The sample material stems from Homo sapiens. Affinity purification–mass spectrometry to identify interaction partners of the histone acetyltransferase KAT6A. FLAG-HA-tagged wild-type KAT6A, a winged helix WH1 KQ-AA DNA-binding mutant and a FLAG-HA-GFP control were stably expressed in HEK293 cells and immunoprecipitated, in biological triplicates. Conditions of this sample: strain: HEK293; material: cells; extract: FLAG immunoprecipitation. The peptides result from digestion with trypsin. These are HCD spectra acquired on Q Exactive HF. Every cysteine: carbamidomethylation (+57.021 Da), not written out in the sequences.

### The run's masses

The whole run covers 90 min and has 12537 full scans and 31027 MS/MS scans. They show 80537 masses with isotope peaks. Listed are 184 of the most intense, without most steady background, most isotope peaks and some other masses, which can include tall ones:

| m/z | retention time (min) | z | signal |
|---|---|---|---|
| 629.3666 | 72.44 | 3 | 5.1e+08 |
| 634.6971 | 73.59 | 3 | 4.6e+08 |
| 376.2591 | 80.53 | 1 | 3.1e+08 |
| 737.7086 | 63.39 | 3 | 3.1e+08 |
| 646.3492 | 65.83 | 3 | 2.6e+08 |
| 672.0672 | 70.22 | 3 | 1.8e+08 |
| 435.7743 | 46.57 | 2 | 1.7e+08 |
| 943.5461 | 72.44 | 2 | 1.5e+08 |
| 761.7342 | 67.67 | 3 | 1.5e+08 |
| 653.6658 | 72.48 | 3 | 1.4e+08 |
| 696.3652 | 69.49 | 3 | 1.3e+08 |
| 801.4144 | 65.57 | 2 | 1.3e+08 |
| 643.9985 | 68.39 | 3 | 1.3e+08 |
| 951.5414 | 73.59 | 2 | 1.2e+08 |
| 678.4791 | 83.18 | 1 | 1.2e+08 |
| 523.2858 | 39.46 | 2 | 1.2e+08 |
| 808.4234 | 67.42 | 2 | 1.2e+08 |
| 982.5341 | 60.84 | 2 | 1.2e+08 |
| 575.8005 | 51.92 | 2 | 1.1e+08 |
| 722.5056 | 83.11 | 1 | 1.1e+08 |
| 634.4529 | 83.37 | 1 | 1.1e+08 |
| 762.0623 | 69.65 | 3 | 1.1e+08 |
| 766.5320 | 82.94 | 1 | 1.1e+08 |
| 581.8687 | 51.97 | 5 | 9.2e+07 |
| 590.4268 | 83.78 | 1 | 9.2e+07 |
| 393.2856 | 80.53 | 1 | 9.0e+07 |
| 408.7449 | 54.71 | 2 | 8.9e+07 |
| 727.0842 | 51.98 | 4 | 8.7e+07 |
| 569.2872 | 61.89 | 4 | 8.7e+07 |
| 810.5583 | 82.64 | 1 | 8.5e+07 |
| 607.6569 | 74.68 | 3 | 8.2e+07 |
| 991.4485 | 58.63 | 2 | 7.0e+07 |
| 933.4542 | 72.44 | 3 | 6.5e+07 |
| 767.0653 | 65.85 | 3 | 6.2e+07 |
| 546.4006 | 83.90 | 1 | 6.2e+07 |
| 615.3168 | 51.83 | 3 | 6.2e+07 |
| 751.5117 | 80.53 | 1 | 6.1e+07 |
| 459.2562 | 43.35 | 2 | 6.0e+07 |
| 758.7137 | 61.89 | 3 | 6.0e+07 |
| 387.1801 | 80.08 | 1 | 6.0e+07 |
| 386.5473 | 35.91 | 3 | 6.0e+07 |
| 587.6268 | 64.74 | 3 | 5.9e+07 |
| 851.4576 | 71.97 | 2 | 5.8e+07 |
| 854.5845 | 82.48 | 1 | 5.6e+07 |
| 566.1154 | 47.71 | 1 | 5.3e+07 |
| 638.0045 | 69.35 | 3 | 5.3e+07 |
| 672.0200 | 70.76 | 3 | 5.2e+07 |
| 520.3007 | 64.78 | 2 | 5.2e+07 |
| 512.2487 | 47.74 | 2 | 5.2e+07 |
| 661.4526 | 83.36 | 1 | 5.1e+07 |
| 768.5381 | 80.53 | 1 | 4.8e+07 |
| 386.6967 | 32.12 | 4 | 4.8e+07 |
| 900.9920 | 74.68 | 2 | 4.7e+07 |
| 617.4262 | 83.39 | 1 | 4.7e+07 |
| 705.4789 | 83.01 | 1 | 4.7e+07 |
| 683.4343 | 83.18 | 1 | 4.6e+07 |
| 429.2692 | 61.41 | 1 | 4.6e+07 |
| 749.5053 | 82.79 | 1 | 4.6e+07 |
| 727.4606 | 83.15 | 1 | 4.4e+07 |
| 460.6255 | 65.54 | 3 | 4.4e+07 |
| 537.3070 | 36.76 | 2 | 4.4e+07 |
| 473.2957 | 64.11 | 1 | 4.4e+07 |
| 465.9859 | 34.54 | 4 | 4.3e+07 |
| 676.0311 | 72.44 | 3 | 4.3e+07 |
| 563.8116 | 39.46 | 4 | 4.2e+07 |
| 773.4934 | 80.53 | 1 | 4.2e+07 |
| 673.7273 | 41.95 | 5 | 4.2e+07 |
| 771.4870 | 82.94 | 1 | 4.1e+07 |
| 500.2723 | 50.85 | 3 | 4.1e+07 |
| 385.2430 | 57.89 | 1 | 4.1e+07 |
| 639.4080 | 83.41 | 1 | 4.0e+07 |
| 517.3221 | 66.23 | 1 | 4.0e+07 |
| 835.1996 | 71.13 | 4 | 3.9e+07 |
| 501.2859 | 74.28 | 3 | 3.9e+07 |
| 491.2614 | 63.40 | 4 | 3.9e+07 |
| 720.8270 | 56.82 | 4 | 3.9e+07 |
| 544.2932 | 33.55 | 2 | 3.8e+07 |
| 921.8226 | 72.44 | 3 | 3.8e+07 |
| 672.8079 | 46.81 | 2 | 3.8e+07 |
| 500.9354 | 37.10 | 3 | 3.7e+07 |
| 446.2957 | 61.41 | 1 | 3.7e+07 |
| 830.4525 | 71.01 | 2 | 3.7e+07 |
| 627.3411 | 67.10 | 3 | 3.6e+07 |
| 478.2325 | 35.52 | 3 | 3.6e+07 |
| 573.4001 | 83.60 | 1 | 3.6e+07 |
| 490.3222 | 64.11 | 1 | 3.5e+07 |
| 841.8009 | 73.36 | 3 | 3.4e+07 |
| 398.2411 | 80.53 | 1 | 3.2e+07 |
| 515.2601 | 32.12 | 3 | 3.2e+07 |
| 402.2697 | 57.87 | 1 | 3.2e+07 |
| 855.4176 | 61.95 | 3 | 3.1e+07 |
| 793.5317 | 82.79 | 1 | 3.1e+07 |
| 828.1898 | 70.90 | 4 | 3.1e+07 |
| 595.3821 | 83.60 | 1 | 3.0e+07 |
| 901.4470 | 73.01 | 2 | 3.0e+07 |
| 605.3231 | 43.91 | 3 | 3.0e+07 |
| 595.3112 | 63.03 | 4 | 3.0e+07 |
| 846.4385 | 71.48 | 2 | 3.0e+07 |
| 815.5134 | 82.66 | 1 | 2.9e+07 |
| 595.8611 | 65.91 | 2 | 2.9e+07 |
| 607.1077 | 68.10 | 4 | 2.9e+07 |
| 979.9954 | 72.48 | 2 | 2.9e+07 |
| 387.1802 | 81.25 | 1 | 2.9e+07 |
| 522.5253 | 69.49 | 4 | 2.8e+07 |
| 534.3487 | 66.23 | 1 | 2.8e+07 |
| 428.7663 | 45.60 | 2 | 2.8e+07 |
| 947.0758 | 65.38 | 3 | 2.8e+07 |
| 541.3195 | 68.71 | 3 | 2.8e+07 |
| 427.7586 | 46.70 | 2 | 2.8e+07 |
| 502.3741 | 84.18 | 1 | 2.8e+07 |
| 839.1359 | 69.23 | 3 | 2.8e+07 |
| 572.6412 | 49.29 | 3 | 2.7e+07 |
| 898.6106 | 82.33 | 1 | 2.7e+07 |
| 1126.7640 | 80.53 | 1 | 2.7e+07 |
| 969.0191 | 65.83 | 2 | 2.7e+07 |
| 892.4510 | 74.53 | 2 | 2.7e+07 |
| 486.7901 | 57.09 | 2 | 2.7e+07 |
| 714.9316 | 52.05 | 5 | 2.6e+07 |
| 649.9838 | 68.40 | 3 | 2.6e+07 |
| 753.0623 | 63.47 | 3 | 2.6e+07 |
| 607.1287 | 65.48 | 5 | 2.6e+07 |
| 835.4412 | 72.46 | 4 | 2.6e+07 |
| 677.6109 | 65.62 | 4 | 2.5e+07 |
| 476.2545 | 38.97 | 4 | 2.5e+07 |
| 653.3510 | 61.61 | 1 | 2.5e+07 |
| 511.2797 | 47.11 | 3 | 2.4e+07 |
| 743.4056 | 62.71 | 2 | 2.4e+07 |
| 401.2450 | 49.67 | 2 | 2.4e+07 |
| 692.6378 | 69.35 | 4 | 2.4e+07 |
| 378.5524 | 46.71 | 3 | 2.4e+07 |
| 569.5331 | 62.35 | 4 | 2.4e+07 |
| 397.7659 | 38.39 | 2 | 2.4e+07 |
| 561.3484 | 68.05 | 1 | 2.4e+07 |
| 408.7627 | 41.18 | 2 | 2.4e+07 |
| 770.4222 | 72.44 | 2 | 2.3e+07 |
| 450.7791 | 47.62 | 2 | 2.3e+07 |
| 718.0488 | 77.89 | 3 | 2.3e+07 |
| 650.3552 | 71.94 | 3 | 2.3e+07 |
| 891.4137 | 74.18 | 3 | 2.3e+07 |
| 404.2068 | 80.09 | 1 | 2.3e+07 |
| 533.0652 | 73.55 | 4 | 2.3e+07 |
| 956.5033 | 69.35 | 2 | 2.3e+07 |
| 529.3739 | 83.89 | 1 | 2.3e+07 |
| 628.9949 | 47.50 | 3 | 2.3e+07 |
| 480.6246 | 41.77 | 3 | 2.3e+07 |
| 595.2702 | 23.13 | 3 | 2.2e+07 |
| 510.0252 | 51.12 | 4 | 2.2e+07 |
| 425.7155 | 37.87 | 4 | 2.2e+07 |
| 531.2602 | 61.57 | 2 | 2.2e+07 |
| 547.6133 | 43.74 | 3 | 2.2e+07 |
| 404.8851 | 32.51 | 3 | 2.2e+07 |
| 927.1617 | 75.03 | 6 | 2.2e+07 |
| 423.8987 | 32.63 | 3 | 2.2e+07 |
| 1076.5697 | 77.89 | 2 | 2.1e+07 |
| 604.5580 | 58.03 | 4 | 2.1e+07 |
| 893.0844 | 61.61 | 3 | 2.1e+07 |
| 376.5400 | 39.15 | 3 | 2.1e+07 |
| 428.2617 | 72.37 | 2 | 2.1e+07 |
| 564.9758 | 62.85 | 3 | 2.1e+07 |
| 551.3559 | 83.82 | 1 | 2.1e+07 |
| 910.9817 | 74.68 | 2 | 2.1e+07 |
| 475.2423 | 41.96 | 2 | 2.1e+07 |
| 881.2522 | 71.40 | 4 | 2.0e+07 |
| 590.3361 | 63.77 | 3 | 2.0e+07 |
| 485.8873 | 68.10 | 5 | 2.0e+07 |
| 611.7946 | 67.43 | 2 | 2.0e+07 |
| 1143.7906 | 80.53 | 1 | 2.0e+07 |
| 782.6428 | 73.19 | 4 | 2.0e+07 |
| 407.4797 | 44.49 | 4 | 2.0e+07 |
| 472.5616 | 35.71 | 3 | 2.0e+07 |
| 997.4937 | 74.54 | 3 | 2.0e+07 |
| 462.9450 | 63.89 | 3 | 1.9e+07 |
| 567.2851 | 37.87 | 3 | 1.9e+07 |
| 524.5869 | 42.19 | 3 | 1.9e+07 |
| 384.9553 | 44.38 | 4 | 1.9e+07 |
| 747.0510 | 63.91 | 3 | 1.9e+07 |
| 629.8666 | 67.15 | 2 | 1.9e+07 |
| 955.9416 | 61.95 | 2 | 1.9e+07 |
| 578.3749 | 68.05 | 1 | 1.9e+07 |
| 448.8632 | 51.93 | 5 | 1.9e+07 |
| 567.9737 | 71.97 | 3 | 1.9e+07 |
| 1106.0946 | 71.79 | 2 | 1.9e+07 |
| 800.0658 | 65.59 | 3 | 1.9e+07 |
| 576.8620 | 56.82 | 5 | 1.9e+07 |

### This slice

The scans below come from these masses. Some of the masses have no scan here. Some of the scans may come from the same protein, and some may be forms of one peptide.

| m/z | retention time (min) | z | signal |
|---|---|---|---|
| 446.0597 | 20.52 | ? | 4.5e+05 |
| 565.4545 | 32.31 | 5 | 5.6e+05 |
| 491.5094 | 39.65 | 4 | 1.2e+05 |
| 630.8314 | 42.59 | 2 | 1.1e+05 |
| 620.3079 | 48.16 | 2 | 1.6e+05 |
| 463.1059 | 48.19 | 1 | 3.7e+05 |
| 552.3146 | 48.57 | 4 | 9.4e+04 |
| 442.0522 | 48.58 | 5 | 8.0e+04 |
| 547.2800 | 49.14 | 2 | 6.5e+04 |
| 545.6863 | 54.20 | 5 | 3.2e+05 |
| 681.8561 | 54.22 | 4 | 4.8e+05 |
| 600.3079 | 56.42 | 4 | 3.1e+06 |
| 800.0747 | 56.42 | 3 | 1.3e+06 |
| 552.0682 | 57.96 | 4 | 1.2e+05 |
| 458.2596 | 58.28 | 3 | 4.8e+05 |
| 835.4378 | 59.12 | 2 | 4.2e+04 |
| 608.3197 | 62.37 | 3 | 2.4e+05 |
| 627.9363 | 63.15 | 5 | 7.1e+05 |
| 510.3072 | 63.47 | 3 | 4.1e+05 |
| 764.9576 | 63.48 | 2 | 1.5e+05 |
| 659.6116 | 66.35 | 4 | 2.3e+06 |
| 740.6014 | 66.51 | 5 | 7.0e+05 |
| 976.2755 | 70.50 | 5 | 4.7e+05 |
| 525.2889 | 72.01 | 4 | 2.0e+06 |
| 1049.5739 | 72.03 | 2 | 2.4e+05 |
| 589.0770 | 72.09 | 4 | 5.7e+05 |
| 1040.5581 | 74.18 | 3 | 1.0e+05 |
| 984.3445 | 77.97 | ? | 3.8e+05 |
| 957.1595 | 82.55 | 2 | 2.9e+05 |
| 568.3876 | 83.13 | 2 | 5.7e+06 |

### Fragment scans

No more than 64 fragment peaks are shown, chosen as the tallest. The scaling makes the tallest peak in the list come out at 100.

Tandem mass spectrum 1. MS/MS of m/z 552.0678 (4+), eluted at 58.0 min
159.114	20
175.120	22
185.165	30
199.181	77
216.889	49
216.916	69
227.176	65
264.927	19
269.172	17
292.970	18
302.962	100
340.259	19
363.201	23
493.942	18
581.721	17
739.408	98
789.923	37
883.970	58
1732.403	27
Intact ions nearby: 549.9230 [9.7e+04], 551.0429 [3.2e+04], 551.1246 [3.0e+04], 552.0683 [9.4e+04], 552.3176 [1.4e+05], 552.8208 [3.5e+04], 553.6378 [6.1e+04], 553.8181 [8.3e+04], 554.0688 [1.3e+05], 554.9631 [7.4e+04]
Fragment ions: 175.120 (y1), 739.408 (y12 2+), 789.923 (y13 2+), 883.970 (y15 2+), 227.176 (b2), 340.259 (b3), 199.181 (a2)
Likeliest peptide: LLIVSTTPYSEKDTKQILR
Match confidence: 0.90
Protein: RuvB-like 2 (RUVBL2, Q9Y230)

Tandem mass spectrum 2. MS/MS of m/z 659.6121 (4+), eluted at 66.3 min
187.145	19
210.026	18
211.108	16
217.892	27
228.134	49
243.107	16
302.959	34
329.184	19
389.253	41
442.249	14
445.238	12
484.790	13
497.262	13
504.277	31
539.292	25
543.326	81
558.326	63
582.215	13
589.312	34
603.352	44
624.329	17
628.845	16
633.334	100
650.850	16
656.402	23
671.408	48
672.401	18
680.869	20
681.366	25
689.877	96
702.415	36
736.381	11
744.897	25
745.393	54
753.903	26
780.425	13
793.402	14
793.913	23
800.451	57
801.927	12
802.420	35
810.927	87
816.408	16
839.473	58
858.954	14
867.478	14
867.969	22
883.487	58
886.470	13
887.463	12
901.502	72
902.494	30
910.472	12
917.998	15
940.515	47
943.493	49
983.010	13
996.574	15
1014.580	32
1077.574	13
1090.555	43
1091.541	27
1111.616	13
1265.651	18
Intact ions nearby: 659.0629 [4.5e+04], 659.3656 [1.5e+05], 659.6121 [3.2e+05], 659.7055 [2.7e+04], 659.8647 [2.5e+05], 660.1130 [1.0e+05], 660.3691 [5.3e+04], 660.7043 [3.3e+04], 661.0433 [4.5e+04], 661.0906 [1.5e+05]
Fragment ions: none made
Likeliest peptide: no reliable match

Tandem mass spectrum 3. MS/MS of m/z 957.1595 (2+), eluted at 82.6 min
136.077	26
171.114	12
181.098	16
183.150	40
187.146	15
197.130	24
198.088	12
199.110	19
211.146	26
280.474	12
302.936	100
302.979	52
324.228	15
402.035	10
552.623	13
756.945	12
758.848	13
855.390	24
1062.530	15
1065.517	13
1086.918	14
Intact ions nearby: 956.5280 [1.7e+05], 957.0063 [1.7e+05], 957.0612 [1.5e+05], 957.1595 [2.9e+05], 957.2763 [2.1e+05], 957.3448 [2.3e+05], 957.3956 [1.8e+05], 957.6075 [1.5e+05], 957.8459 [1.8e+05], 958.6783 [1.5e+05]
Fragment ions: none made
Likeliest peptide: none found

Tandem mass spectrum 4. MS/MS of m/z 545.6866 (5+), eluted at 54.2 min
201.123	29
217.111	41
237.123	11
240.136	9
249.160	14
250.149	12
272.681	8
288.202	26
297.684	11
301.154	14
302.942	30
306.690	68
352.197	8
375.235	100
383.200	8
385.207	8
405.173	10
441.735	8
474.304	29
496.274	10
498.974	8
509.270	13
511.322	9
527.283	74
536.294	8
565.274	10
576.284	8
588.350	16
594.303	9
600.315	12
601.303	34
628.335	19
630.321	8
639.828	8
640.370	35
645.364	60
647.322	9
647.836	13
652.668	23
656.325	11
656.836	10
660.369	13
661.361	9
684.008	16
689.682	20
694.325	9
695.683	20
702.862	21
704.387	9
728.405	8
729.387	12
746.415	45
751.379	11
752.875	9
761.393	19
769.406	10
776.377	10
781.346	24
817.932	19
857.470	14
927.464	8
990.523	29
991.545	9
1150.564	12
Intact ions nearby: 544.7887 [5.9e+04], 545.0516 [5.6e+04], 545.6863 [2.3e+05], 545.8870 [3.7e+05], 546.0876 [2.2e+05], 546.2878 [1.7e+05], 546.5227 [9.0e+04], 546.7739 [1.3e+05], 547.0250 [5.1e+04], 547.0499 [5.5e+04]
Fragment ions: 288.202 (y2), 375.235 (y3), 474.304 (y4), 588.350 (y5), 645.364 (y6), 746.415 (y7), 990.523 (y9), 1150.564 (y10), 639.828 (y11 2+), 761.393 (y13 2+), 817.932 (y14 2+), 652.668 (y17 3+), 695.683 (y18 3+), 527.283 (b5), 640.370 (b6), 769.406 (b7), 385.207 (b7 2+), 927.464 (b9), 628.335 (y6-NH3), 728.405 (y7-H2O), 729.387 (y7-NH3), 752.875 (y13-NH3 2+), 509.270 (b5-H2O), 201.123 (internal SI)
Likeliest peptide: TPKEAIEGTYIDKKCPFTGNVSIR
Match confidence: 0.99
Protein: Small ribosomal subunit protein uS17 (RPS11, P62280)

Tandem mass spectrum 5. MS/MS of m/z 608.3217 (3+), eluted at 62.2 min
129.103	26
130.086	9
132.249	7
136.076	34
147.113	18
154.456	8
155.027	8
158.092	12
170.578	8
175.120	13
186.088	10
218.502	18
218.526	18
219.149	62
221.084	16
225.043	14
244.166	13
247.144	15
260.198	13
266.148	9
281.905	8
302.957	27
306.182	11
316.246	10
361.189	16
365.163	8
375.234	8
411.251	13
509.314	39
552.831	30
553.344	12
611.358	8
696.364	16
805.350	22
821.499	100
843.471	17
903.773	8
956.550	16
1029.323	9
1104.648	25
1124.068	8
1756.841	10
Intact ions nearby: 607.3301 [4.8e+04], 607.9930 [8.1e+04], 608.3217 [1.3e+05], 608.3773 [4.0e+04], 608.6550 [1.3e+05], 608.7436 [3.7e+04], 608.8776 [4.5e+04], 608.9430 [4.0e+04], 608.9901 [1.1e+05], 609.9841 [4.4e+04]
Fragment ions: 175.120 (y1), 375.234 (y3), 611.358 (y5), 306.182 (y5 2+), 821.499 (y7), 411.251 (y7 2+), 1104.648 (y10), 552.831 (y10 2+), 696.364 (y13 2+), 247.144 (b2), 361.189 (b3), 158.092 (y1-NH3), 219.149 (a2), 186.088 (internal NA)
Likeliest peptide: VFNAGDDPSVPLHVLSR
Match confidence: 0.99
Protein: Protein phosphatase 1 regulatory subunit 3D (PPP1R3D, O95685)

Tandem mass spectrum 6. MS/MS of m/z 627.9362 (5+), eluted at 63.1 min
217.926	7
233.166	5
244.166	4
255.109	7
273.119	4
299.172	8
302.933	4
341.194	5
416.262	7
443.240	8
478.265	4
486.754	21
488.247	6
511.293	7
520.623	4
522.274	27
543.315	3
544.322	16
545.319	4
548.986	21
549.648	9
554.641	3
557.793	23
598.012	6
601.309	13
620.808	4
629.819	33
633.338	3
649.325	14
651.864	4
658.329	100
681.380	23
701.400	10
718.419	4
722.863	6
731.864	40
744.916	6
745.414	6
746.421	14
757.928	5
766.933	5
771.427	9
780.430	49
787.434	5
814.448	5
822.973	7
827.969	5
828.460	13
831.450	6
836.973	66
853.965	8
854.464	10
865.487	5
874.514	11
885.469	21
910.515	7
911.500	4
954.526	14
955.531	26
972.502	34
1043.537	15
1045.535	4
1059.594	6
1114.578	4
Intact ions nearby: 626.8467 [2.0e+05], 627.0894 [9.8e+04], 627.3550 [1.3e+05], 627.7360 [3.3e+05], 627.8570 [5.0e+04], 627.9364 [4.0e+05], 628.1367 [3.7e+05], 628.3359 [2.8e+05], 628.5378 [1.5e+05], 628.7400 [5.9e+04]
Fragment ions: none made
Likeliest peptide: no confident match

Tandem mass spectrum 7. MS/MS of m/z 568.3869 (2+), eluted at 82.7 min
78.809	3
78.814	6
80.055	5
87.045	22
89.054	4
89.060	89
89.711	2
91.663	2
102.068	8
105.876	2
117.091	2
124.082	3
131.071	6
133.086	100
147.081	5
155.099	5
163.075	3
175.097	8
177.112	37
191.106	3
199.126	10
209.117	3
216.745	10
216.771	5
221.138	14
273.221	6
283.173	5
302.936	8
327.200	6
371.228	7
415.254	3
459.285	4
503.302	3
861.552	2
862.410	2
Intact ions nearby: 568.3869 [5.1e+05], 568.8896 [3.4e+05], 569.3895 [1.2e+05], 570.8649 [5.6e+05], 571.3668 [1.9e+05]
Fragment ions: none made
Likeliest peptide: none found

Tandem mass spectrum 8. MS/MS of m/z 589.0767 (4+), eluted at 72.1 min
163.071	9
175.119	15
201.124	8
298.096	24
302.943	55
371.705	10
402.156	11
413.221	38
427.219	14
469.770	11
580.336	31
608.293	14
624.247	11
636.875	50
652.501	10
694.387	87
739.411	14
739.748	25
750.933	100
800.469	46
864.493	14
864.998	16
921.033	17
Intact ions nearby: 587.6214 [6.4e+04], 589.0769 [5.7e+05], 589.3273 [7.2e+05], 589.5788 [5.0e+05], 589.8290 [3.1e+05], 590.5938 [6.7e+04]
Fragment ions: 175.119 (y1), 580.336 (y10 2+), 636.875 (y11 2+), 694.387 (y12 2+), 750.933 (y13 2+), 800.469 (y14 2+), 864.493 (y15 2+), 921.033 (y16 2+), 739.411 (y19 3+), 298.096 (b2), 427.219 (b7 2+), 608.293 (b5-H2O), 201.124 (internal IS), 739.748 (y19 3+ M+1), 864.998 (y15 2+ M+1)
Likeliest peptide: HCSKIQVIDISMILAEAIRR
Match confidence: 0.99
Protein: Ribose-phosphate pyrophosphokinase 1 (PRPS1, P60891)

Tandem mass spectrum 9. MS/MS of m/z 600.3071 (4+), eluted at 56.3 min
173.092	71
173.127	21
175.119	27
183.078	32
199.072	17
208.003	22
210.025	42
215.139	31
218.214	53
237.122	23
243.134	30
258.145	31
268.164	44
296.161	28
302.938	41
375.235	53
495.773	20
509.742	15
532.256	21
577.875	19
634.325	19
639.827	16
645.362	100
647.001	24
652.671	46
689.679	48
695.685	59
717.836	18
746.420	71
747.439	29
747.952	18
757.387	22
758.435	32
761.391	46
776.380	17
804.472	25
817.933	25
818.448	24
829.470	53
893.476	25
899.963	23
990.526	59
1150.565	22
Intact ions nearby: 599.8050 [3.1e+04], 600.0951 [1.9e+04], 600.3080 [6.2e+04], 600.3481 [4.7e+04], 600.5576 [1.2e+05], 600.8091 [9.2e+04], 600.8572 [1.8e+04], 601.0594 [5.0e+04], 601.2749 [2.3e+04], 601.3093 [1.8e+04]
Compared with scan 4, the neutral mass is about 326.20 Da lighter. Recurring here: scan 4's y7, y9, y10, y11 2+, y13 2+, y14 2+, y17 3+ and y18 3+.
Fragment ions: 175.119 (y1), 375.235 (y3), 645.362 (y6), 746.420 (y7), 893.476 (y8), 990.526 (y9), 495.773 (y9 2+), 1150.565 (y10), 639.827 (y11 2+), 761.391 (y13 2+), 817.933 (y14 2+), 652.671 (y17 3+), 695.685 (y18 3+), 183.078 (b2-H2O), 296.161 (b3-H2O), 173.092 (a2), 215.139 (internal IE-CO), 243.134 (internal IE), 532.256 (internal DKKC)
Likeliest peptide: EAIEGTYIDKKCPFTGNVSIR
Match confidence: 0.99
Protein: Small ribosomal subunit protein uS17 (RPS11, P62280)

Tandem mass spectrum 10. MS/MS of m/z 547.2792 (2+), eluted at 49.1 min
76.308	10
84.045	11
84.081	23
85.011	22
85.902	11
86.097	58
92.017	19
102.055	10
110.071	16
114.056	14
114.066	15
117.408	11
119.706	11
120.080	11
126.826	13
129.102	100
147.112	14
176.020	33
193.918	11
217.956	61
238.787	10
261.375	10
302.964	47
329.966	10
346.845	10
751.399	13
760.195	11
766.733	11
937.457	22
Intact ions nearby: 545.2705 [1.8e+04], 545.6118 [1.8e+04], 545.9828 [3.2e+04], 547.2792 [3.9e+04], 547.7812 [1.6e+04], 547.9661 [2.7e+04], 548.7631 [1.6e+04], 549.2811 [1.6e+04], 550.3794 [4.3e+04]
Fragment ions: none made
Likeliest peptide: unknown

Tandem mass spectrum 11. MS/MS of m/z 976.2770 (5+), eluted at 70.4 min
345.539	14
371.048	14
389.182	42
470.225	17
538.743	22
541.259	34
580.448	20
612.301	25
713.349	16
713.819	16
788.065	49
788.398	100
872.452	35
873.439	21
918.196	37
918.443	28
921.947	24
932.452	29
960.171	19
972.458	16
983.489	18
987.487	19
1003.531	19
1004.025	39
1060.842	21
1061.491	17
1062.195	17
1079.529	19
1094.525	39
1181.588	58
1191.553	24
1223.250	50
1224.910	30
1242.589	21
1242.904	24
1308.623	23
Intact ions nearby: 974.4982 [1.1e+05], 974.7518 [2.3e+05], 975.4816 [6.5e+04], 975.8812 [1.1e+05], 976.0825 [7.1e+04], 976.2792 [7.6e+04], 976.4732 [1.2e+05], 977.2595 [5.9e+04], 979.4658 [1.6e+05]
Fragment ions: none made
Likeliest peptide: no reliable match

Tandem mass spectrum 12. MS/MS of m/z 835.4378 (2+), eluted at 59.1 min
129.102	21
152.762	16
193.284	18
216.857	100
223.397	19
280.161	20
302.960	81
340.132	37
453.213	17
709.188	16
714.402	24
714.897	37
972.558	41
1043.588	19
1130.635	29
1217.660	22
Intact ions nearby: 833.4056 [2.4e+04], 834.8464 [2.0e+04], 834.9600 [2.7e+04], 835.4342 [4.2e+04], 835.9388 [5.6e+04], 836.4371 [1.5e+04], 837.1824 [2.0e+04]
Fragment ions: 972.558 (y9), 1043.588 (y10), 1130.635 (y11), 1217.660 (y12), 714.402 (y14 2+), 340.132 (b3), 453.213 (b4), 714.897 (y14 2+ M+1)
Likeliest peptide: [Gln->pyro-Glu]-QMPLSSAGLQNSVAKR
Match confidence: 0.90
Protein: MAP7 domain-containing protein 3 (MAP7D3, Q8IWC1)

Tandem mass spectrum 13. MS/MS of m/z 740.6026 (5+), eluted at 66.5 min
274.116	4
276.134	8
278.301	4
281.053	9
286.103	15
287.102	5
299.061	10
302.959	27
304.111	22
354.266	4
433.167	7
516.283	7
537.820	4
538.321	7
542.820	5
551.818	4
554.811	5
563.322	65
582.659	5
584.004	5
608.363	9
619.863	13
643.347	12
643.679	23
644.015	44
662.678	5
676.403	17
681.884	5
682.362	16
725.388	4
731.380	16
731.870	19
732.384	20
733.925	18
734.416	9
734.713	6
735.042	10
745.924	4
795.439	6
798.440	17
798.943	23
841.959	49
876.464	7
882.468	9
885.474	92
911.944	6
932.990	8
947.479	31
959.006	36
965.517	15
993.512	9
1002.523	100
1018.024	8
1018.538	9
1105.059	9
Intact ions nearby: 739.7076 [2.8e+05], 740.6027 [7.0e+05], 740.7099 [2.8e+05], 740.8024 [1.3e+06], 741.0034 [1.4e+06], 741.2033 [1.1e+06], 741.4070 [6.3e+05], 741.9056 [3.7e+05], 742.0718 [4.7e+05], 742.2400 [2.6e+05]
Fragment ions: 554.811 (y9 2+), 882.468 (y15 2+), 932.990 (y16 2+), 1018.024 (y18 2+), 1105.059 (y20 2+), 551.818 (b11 2+), 608.363 (b12 2+), 745.924 (b14 2+), 731.380 (y12-H2O 2+), 731.870 (y12-NH3 2+), 542.820 (b11-H2O 2+)
Likeliest peptide: AIKGPHLANSILFQSSGLTNGIIEEKDIHEELPK
Match confidence: 0.60
Protein: Guanine nucleotide-binding protein-like 3 (GNL3, Q9BVP2), if the peptide is right

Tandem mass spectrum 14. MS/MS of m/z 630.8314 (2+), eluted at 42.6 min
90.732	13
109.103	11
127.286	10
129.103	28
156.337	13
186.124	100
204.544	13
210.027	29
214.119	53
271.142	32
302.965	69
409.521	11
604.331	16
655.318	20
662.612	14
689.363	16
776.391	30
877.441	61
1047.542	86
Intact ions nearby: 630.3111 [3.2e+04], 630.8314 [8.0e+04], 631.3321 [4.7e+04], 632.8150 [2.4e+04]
Fragment ions: 689.363 (y6), 776.391 (y7), 877.441 (y8), 1047.542 (y10), 214.119 (b2), 271.142 (b3), 186.124 (a2)
Likeliest peptide: NVGLTSTNAEVR
Match confidence: 0.90
Protein: Transcription factor Dp-2 (TFDP2, Q14188)

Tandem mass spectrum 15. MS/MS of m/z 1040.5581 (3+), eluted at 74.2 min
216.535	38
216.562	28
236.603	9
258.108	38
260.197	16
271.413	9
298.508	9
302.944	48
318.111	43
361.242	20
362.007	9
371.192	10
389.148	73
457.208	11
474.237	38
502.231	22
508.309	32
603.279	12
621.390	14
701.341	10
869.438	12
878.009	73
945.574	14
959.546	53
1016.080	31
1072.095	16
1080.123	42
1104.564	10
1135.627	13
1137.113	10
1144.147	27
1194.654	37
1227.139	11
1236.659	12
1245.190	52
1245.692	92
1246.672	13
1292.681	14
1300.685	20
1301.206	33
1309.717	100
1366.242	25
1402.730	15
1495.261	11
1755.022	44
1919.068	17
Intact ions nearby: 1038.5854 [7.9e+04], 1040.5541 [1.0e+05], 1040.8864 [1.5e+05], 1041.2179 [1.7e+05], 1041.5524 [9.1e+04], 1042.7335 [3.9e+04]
Fragment ions: 260.197 (y2), 361.242 (y3), 508.309 (y4), 621.390 (y5), 945.574 (y8), 1755.022 (y15), 878.009 (y15 2+), 959.546 (y16 2+), 1016.080 (y17 2+), 1080.123 (y18 2+), 1144.147 (y19 2+), 1194.654 (y20 2+), 1245.190 (y21 2+), 1309.717 (y22 2+), 1366.242 (y23 2+), 318.111 (b3), 389.148 (b4), 502.231 (b5), 1135.627 (y19-NH3 2+), 1236.659 (y21-NH3 2+), 1300.685 (y22-H2O 2+), 1301.206 (y22-NH3 2+), 474.237 (a5), 258.108 (internal GEA), 371.192 (internal GEAI), 1245.692 (y21 2+ M+1)
Likeliest peptide: MGEAIETTQQLYPSLLERNPNLLFTLK
Match confidence: 0.99
Protein: Ran-binding protein 9 (RANBP9, Q96S59)

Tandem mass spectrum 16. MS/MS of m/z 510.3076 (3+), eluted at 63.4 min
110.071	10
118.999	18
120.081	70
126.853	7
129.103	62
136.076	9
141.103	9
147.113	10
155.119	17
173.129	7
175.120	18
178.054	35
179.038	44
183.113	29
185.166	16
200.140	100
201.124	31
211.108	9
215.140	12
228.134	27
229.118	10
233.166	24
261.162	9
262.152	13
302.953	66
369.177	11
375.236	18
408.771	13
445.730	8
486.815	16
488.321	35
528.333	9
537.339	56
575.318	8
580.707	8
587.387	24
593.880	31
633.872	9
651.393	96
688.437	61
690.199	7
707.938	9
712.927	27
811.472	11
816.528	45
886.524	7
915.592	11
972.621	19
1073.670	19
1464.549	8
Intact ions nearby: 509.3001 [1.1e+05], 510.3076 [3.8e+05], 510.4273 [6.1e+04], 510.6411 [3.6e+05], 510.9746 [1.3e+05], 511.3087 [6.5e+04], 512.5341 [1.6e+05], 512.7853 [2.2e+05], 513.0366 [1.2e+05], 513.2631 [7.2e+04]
Fragment ions: 175.120 (y1), 262.152 (y2), 375.236 (y3), 488.321 (y4), 587.387 (y5), 688.437 (y6), 816.528 (y7), 408.771 (y7 2+), 915.592 (y8), 972.621 (y9), 486.815 (y9 2+), 1073.670 (y10), 537.339 (y10 2+), 593.880 (y11 2+), 651.393 (y12 2+), 707.938 (y13 2+), 228.134 (b2), 528.333 (y10-H2O 2+), 211.108 (b2-NH3), 200.140 (a2), 173.129 (internal TV-CO), 183.113 (internal TV-H2O), 201.124 (internal TV), 215.140 (internal IT), 229.118 (internal LD)
Likeliest peptide: NLDITGVKTVLISR
Match confidence: 0.99
Protein: SAFB-like transcription modulator (SLTM, Q9NWH9)

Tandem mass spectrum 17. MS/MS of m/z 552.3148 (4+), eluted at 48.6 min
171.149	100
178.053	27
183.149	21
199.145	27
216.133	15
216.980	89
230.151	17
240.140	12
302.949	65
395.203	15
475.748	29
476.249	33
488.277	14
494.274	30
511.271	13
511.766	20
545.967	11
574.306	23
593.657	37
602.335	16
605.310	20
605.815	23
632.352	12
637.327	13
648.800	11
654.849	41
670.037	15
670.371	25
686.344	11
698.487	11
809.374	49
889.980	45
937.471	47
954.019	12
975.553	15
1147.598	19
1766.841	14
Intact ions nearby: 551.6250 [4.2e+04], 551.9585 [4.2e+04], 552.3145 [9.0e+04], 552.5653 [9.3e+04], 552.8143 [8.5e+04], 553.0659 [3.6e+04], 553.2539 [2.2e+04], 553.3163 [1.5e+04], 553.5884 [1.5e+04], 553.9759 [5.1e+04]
Fragment ions: 395.203 (y3), 494.274 (y4), 809.374 (y7), 937.471 (y8), 1147.598 (y10), 574.306 (y10 2+), 889.980 (y16 2+), 593.657 (y16 3+), 954.019 (y17 2+), 670.037 (y18 3+), 199.145 (b2), 171.149 (a2), 230.151 (internal TK), 632.352 (internal PGHIIN), 670.371 (y18 3+ M+1)
Likeliest peptide: VVTKPGHIINPIKAEDVGYR
Match confidence: 0.90
Protein: U3 small nucleolar RNA-associated protein 14 homolog A (UTP14A, Q9BVJ6)

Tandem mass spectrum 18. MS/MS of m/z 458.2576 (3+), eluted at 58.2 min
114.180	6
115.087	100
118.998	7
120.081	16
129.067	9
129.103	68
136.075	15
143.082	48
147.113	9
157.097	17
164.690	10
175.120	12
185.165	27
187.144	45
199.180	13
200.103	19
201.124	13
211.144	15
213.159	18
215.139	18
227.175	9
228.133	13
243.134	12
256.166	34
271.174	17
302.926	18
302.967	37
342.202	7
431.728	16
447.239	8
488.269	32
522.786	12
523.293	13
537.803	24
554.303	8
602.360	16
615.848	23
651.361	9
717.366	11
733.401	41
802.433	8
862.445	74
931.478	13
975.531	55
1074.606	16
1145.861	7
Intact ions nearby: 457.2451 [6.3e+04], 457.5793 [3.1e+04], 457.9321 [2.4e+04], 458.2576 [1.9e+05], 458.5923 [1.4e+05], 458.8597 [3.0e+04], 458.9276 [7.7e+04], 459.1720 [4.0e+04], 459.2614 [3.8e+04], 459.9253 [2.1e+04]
Fragment ions: 147.113 (y1), 602.360 (y5), 733.401 (y6), 862.445 (y7), 431.728 (y7 2+), 975.531 (y8), 488.269 (y8 2+), 1074.606 (y9), 537.803 (y9 2+), 615.848 (y11 2+), 651.361 (y12 2+), 143.082 (b2), 200.103 (b3), 129.103 (y1-H2O), 115.087 (a2), 129.067 (internal AG), 157.097 (internal GV), 185.165 (internal VL-CO), 213.159 (internal VL), 215.139 (internal LE-CO), 228.133 (internal AGV), 243.134 (internal LE), 256.166 (internal GVV), 342.202 (internal VLE)
Likeliest peptide: AAGVVLEMIREGK
Match confidence: 0.99
Protein: RuvB-like 2 (RUVBL2, Q9Y230)

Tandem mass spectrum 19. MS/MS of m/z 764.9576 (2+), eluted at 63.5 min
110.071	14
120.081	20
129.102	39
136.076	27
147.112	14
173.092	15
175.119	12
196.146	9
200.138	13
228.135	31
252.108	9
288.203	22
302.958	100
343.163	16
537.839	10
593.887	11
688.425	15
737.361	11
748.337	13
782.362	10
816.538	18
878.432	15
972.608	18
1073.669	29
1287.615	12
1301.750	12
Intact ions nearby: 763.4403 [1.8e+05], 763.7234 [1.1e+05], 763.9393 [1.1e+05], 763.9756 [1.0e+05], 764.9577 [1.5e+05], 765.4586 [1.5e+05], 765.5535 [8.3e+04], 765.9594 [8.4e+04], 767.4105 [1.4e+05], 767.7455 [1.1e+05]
The same neutral mass as scan 16, at another charge and at about the same time. The peaks in common include scan 16's b2, y1, y6, y7, y9, y10 and y11 2+.
Fragment ions: 175.119 (y1), 688.425 (y6), 816.538 (y7), 972.608 (y9), 1073.669 (y10), 593.887 (y11 2+), 228.135 (b2), 343.163 (b3), 200.138 (a2)
Likeliest peptide: NLDITGVKTVLISR
Match confidence: 0.99
Protein: SAFB-like transcription modulator (SLTM, Q9NWH9)

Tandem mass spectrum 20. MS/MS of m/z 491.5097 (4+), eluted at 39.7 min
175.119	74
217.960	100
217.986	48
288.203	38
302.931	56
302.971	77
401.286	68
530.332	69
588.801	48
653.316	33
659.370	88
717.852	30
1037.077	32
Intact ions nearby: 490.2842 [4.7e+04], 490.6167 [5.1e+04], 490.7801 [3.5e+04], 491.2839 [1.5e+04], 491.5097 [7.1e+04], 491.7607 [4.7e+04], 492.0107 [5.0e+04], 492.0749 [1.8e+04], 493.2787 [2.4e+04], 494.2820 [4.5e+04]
Fragment ions: 175.119 (y1), 288.203 (y2), 401.286 (y3), 530.332 (y4), 659.370 (y5), 588.801 (b10 2+)
Likeliest peptide: KGPHCERPLTQEELLR
Match confidence: 0.90
Protein: Vacuolar protein sorting-associated protein 72 homolog (VPS72, Q15906)

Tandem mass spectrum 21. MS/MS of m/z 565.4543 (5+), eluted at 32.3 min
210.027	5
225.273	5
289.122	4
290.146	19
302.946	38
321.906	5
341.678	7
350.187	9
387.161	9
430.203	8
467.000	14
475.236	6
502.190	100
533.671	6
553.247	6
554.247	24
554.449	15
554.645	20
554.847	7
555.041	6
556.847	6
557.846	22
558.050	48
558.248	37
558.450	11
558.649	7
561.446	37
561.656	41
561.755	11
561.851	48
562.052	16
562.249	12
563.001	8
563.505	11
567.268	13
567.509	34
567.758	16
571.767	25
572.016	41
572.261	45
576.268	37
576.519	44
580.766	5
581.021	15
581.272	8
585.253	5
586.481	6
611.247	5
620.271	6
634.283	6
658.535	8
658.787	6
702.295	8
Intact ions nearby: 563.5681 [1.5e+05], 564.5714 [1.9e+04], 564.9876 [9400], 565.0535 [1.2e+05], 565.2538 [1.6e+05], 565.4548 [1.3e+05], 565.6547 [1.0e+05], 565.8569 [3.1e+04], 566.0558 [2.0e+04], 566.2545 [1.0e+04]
Fragment ions: none made
Likeliest peptide: no peptide assigned

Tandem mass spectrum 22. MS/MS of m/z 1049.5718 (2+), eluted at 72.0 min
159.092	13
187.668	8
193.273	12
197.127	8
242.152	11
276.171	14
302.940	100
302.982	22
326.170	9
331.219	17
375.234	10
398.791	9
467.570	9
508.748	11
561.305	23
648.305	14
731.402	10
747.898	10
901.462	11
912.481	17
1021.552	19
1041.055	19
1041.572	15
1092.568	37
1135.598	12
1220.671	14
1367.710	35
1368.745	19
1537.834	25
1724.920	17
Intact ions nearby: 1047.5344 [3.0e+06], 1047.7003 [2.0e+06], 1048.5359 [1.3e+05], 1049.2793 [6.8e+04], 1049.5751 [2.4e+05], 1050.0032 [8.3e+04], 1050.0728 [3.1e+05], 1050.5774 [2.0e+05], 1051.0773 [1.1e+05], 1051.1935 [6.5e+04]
Fragment ions: 1021.552 (y8), 1092.568 (y9), 1220.671 (y10), 1367.710 (y11), 1537.834 (y13), 276.171 (b2), 375.234 (b3), 561.305 (b5), 731.402 (b7), 1041.055 (precursor-NH3 2+)
Likeliest peptide: KFVADGIFKAELNEFLTR
Match confidence: 0.90
Protein: Small ribosomal subunit protein uS3 (RPS3, P23396)

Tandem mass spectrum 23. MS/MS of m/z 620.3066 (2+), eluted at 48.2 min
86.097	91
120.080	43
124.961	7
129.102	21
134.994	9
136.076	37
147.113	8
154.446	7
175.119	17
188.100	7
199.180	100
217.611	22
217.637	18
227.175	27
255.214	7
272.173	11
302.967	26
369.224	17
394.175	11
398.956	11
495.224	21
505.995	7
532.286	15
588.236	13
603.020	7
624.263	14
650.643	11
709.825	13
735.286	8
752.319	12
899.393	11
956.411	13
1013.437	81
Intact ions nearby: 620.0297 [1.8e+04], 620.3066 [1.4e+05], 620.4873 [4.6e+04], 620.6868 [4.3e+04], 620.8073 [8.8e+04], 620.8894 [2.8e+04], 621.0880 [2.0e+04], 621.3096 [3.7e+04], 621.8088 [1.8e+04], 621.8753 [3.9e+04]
Fragment ions: 147.113 (y1), 394.175 (y3), 495.224 (y4), 624.263 (y5), 752.319 (y6), 899.393 (y7), 956.411 (y8), 1013.437 (y9), 227.175 (b2), 129.102 (y1-H2O), 199.180 (a2), 86.097 (imm. L/I), 120.080 (imm. F)
Likeliest peptide: LLGGFQETCSK
Match confidence: 0.99
Protein: Guanine nucleotide-binding protein-like 3 (GNL3, Q9BVP2)

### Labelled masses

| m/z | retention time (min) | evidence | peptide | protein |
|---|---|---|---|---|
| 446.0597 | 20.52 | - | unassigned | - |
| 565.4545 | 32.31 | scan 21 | unassigned | - |
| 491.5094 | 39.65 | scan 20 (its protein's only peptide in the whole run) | KGPHCERPLTQEELLR | VPS72 (rests on one peptide) |
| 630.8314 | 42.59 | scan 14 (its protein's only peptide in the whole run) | NVGLTSTNAEVR | TFDP2 (rests on one peptide) |
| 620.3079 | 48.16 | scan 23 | LLGGFQETCSK | GNL3 |
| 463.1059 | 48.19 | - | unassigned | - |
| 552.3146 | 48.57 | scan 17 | VVTKPGHIINPIKAEDVGYR | UTP14A |
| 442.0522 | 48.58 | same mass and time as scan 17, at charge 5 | VVTKPGHIINPIKAEDVGYR | UTP14A |
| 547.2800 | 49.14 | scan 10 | unassigned | - |
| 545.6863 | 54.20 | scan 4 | TPKEAIEGTYIDKKCPFTGNVSIR | RPS11 |
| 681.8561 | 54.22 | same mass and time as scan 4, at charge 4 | TPKEAIEGTYIDKKCPFTGNVSIR | RPS11 |
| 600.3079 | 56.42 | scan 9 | EAIEGTYIDKKCPFTGNVSIR | RPS11 |
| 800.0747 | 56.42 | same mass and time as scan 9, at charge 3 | EAIEGTYIDKKCPFTGNVSIR | RPS11 |
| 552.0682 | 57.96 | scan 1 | LLIVSTTPYSEKDTKQILR | RUVBL2 |
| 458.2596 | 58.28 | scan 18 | AAGVVLEMIREGK | RUVBL2 |
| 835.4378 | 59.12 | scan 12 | [Gln->pyro-Glu]-QMPLSSAGLQNSVAKR | MAP7D3 |
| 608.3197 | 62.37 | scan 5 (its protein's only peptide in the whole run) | VFNAGDDPSVPLHVLSR | PPP1R3D (rests on one peptide) |
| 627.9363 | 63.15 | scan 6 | unassigned | - |
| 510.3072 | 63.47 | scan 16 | NLDITGVKTVLISR | SLTM |
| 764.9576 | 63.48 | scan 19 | NLDITGVKTVLISR | SLTM |
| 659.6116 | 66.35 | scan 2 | unassigned | - |
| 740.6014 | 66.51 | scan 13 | AIKGPHLANSILFQSSGLTNGIIEEKDIHEELPK (uncertain) | GNL3, if the peptide is right |
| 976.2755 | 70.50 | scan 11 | unassigned | - |
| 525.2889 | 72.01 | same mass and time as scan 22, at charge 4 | KFVADGIFKAELNEFLTR | RPS3 |
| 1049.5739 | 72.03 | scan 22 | KFVADGIFKAELNEFLTR | RPS3 |
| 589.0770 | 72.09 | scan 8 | HCSKIQVIDISMILAEAIRR | PRPS1 |
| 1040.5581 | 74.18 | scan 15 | MGEAIETTQQLYPSLLERNPNLLFTLK | RANBP9 |
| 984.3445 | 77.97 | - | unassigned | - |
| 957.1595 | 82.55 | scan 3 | unassigned | - |
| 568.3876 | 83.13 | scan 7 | probably an ethoxylated polymer, in a series 44.026 Da apart in neutral mass | - |

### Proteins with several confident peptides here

- Scans 1 and 18: 2 peptides of RuvB-like 2 (RUVBL2, Q9Y230). These scans cover residues 55-67 and 354-372 of its 463 residues.
- Scans 4 and 9: 2 peptides of Small ribosomal subunit protein uS17 (RPS11, P62280). These scans cover residues 46-69 of its 158 residues.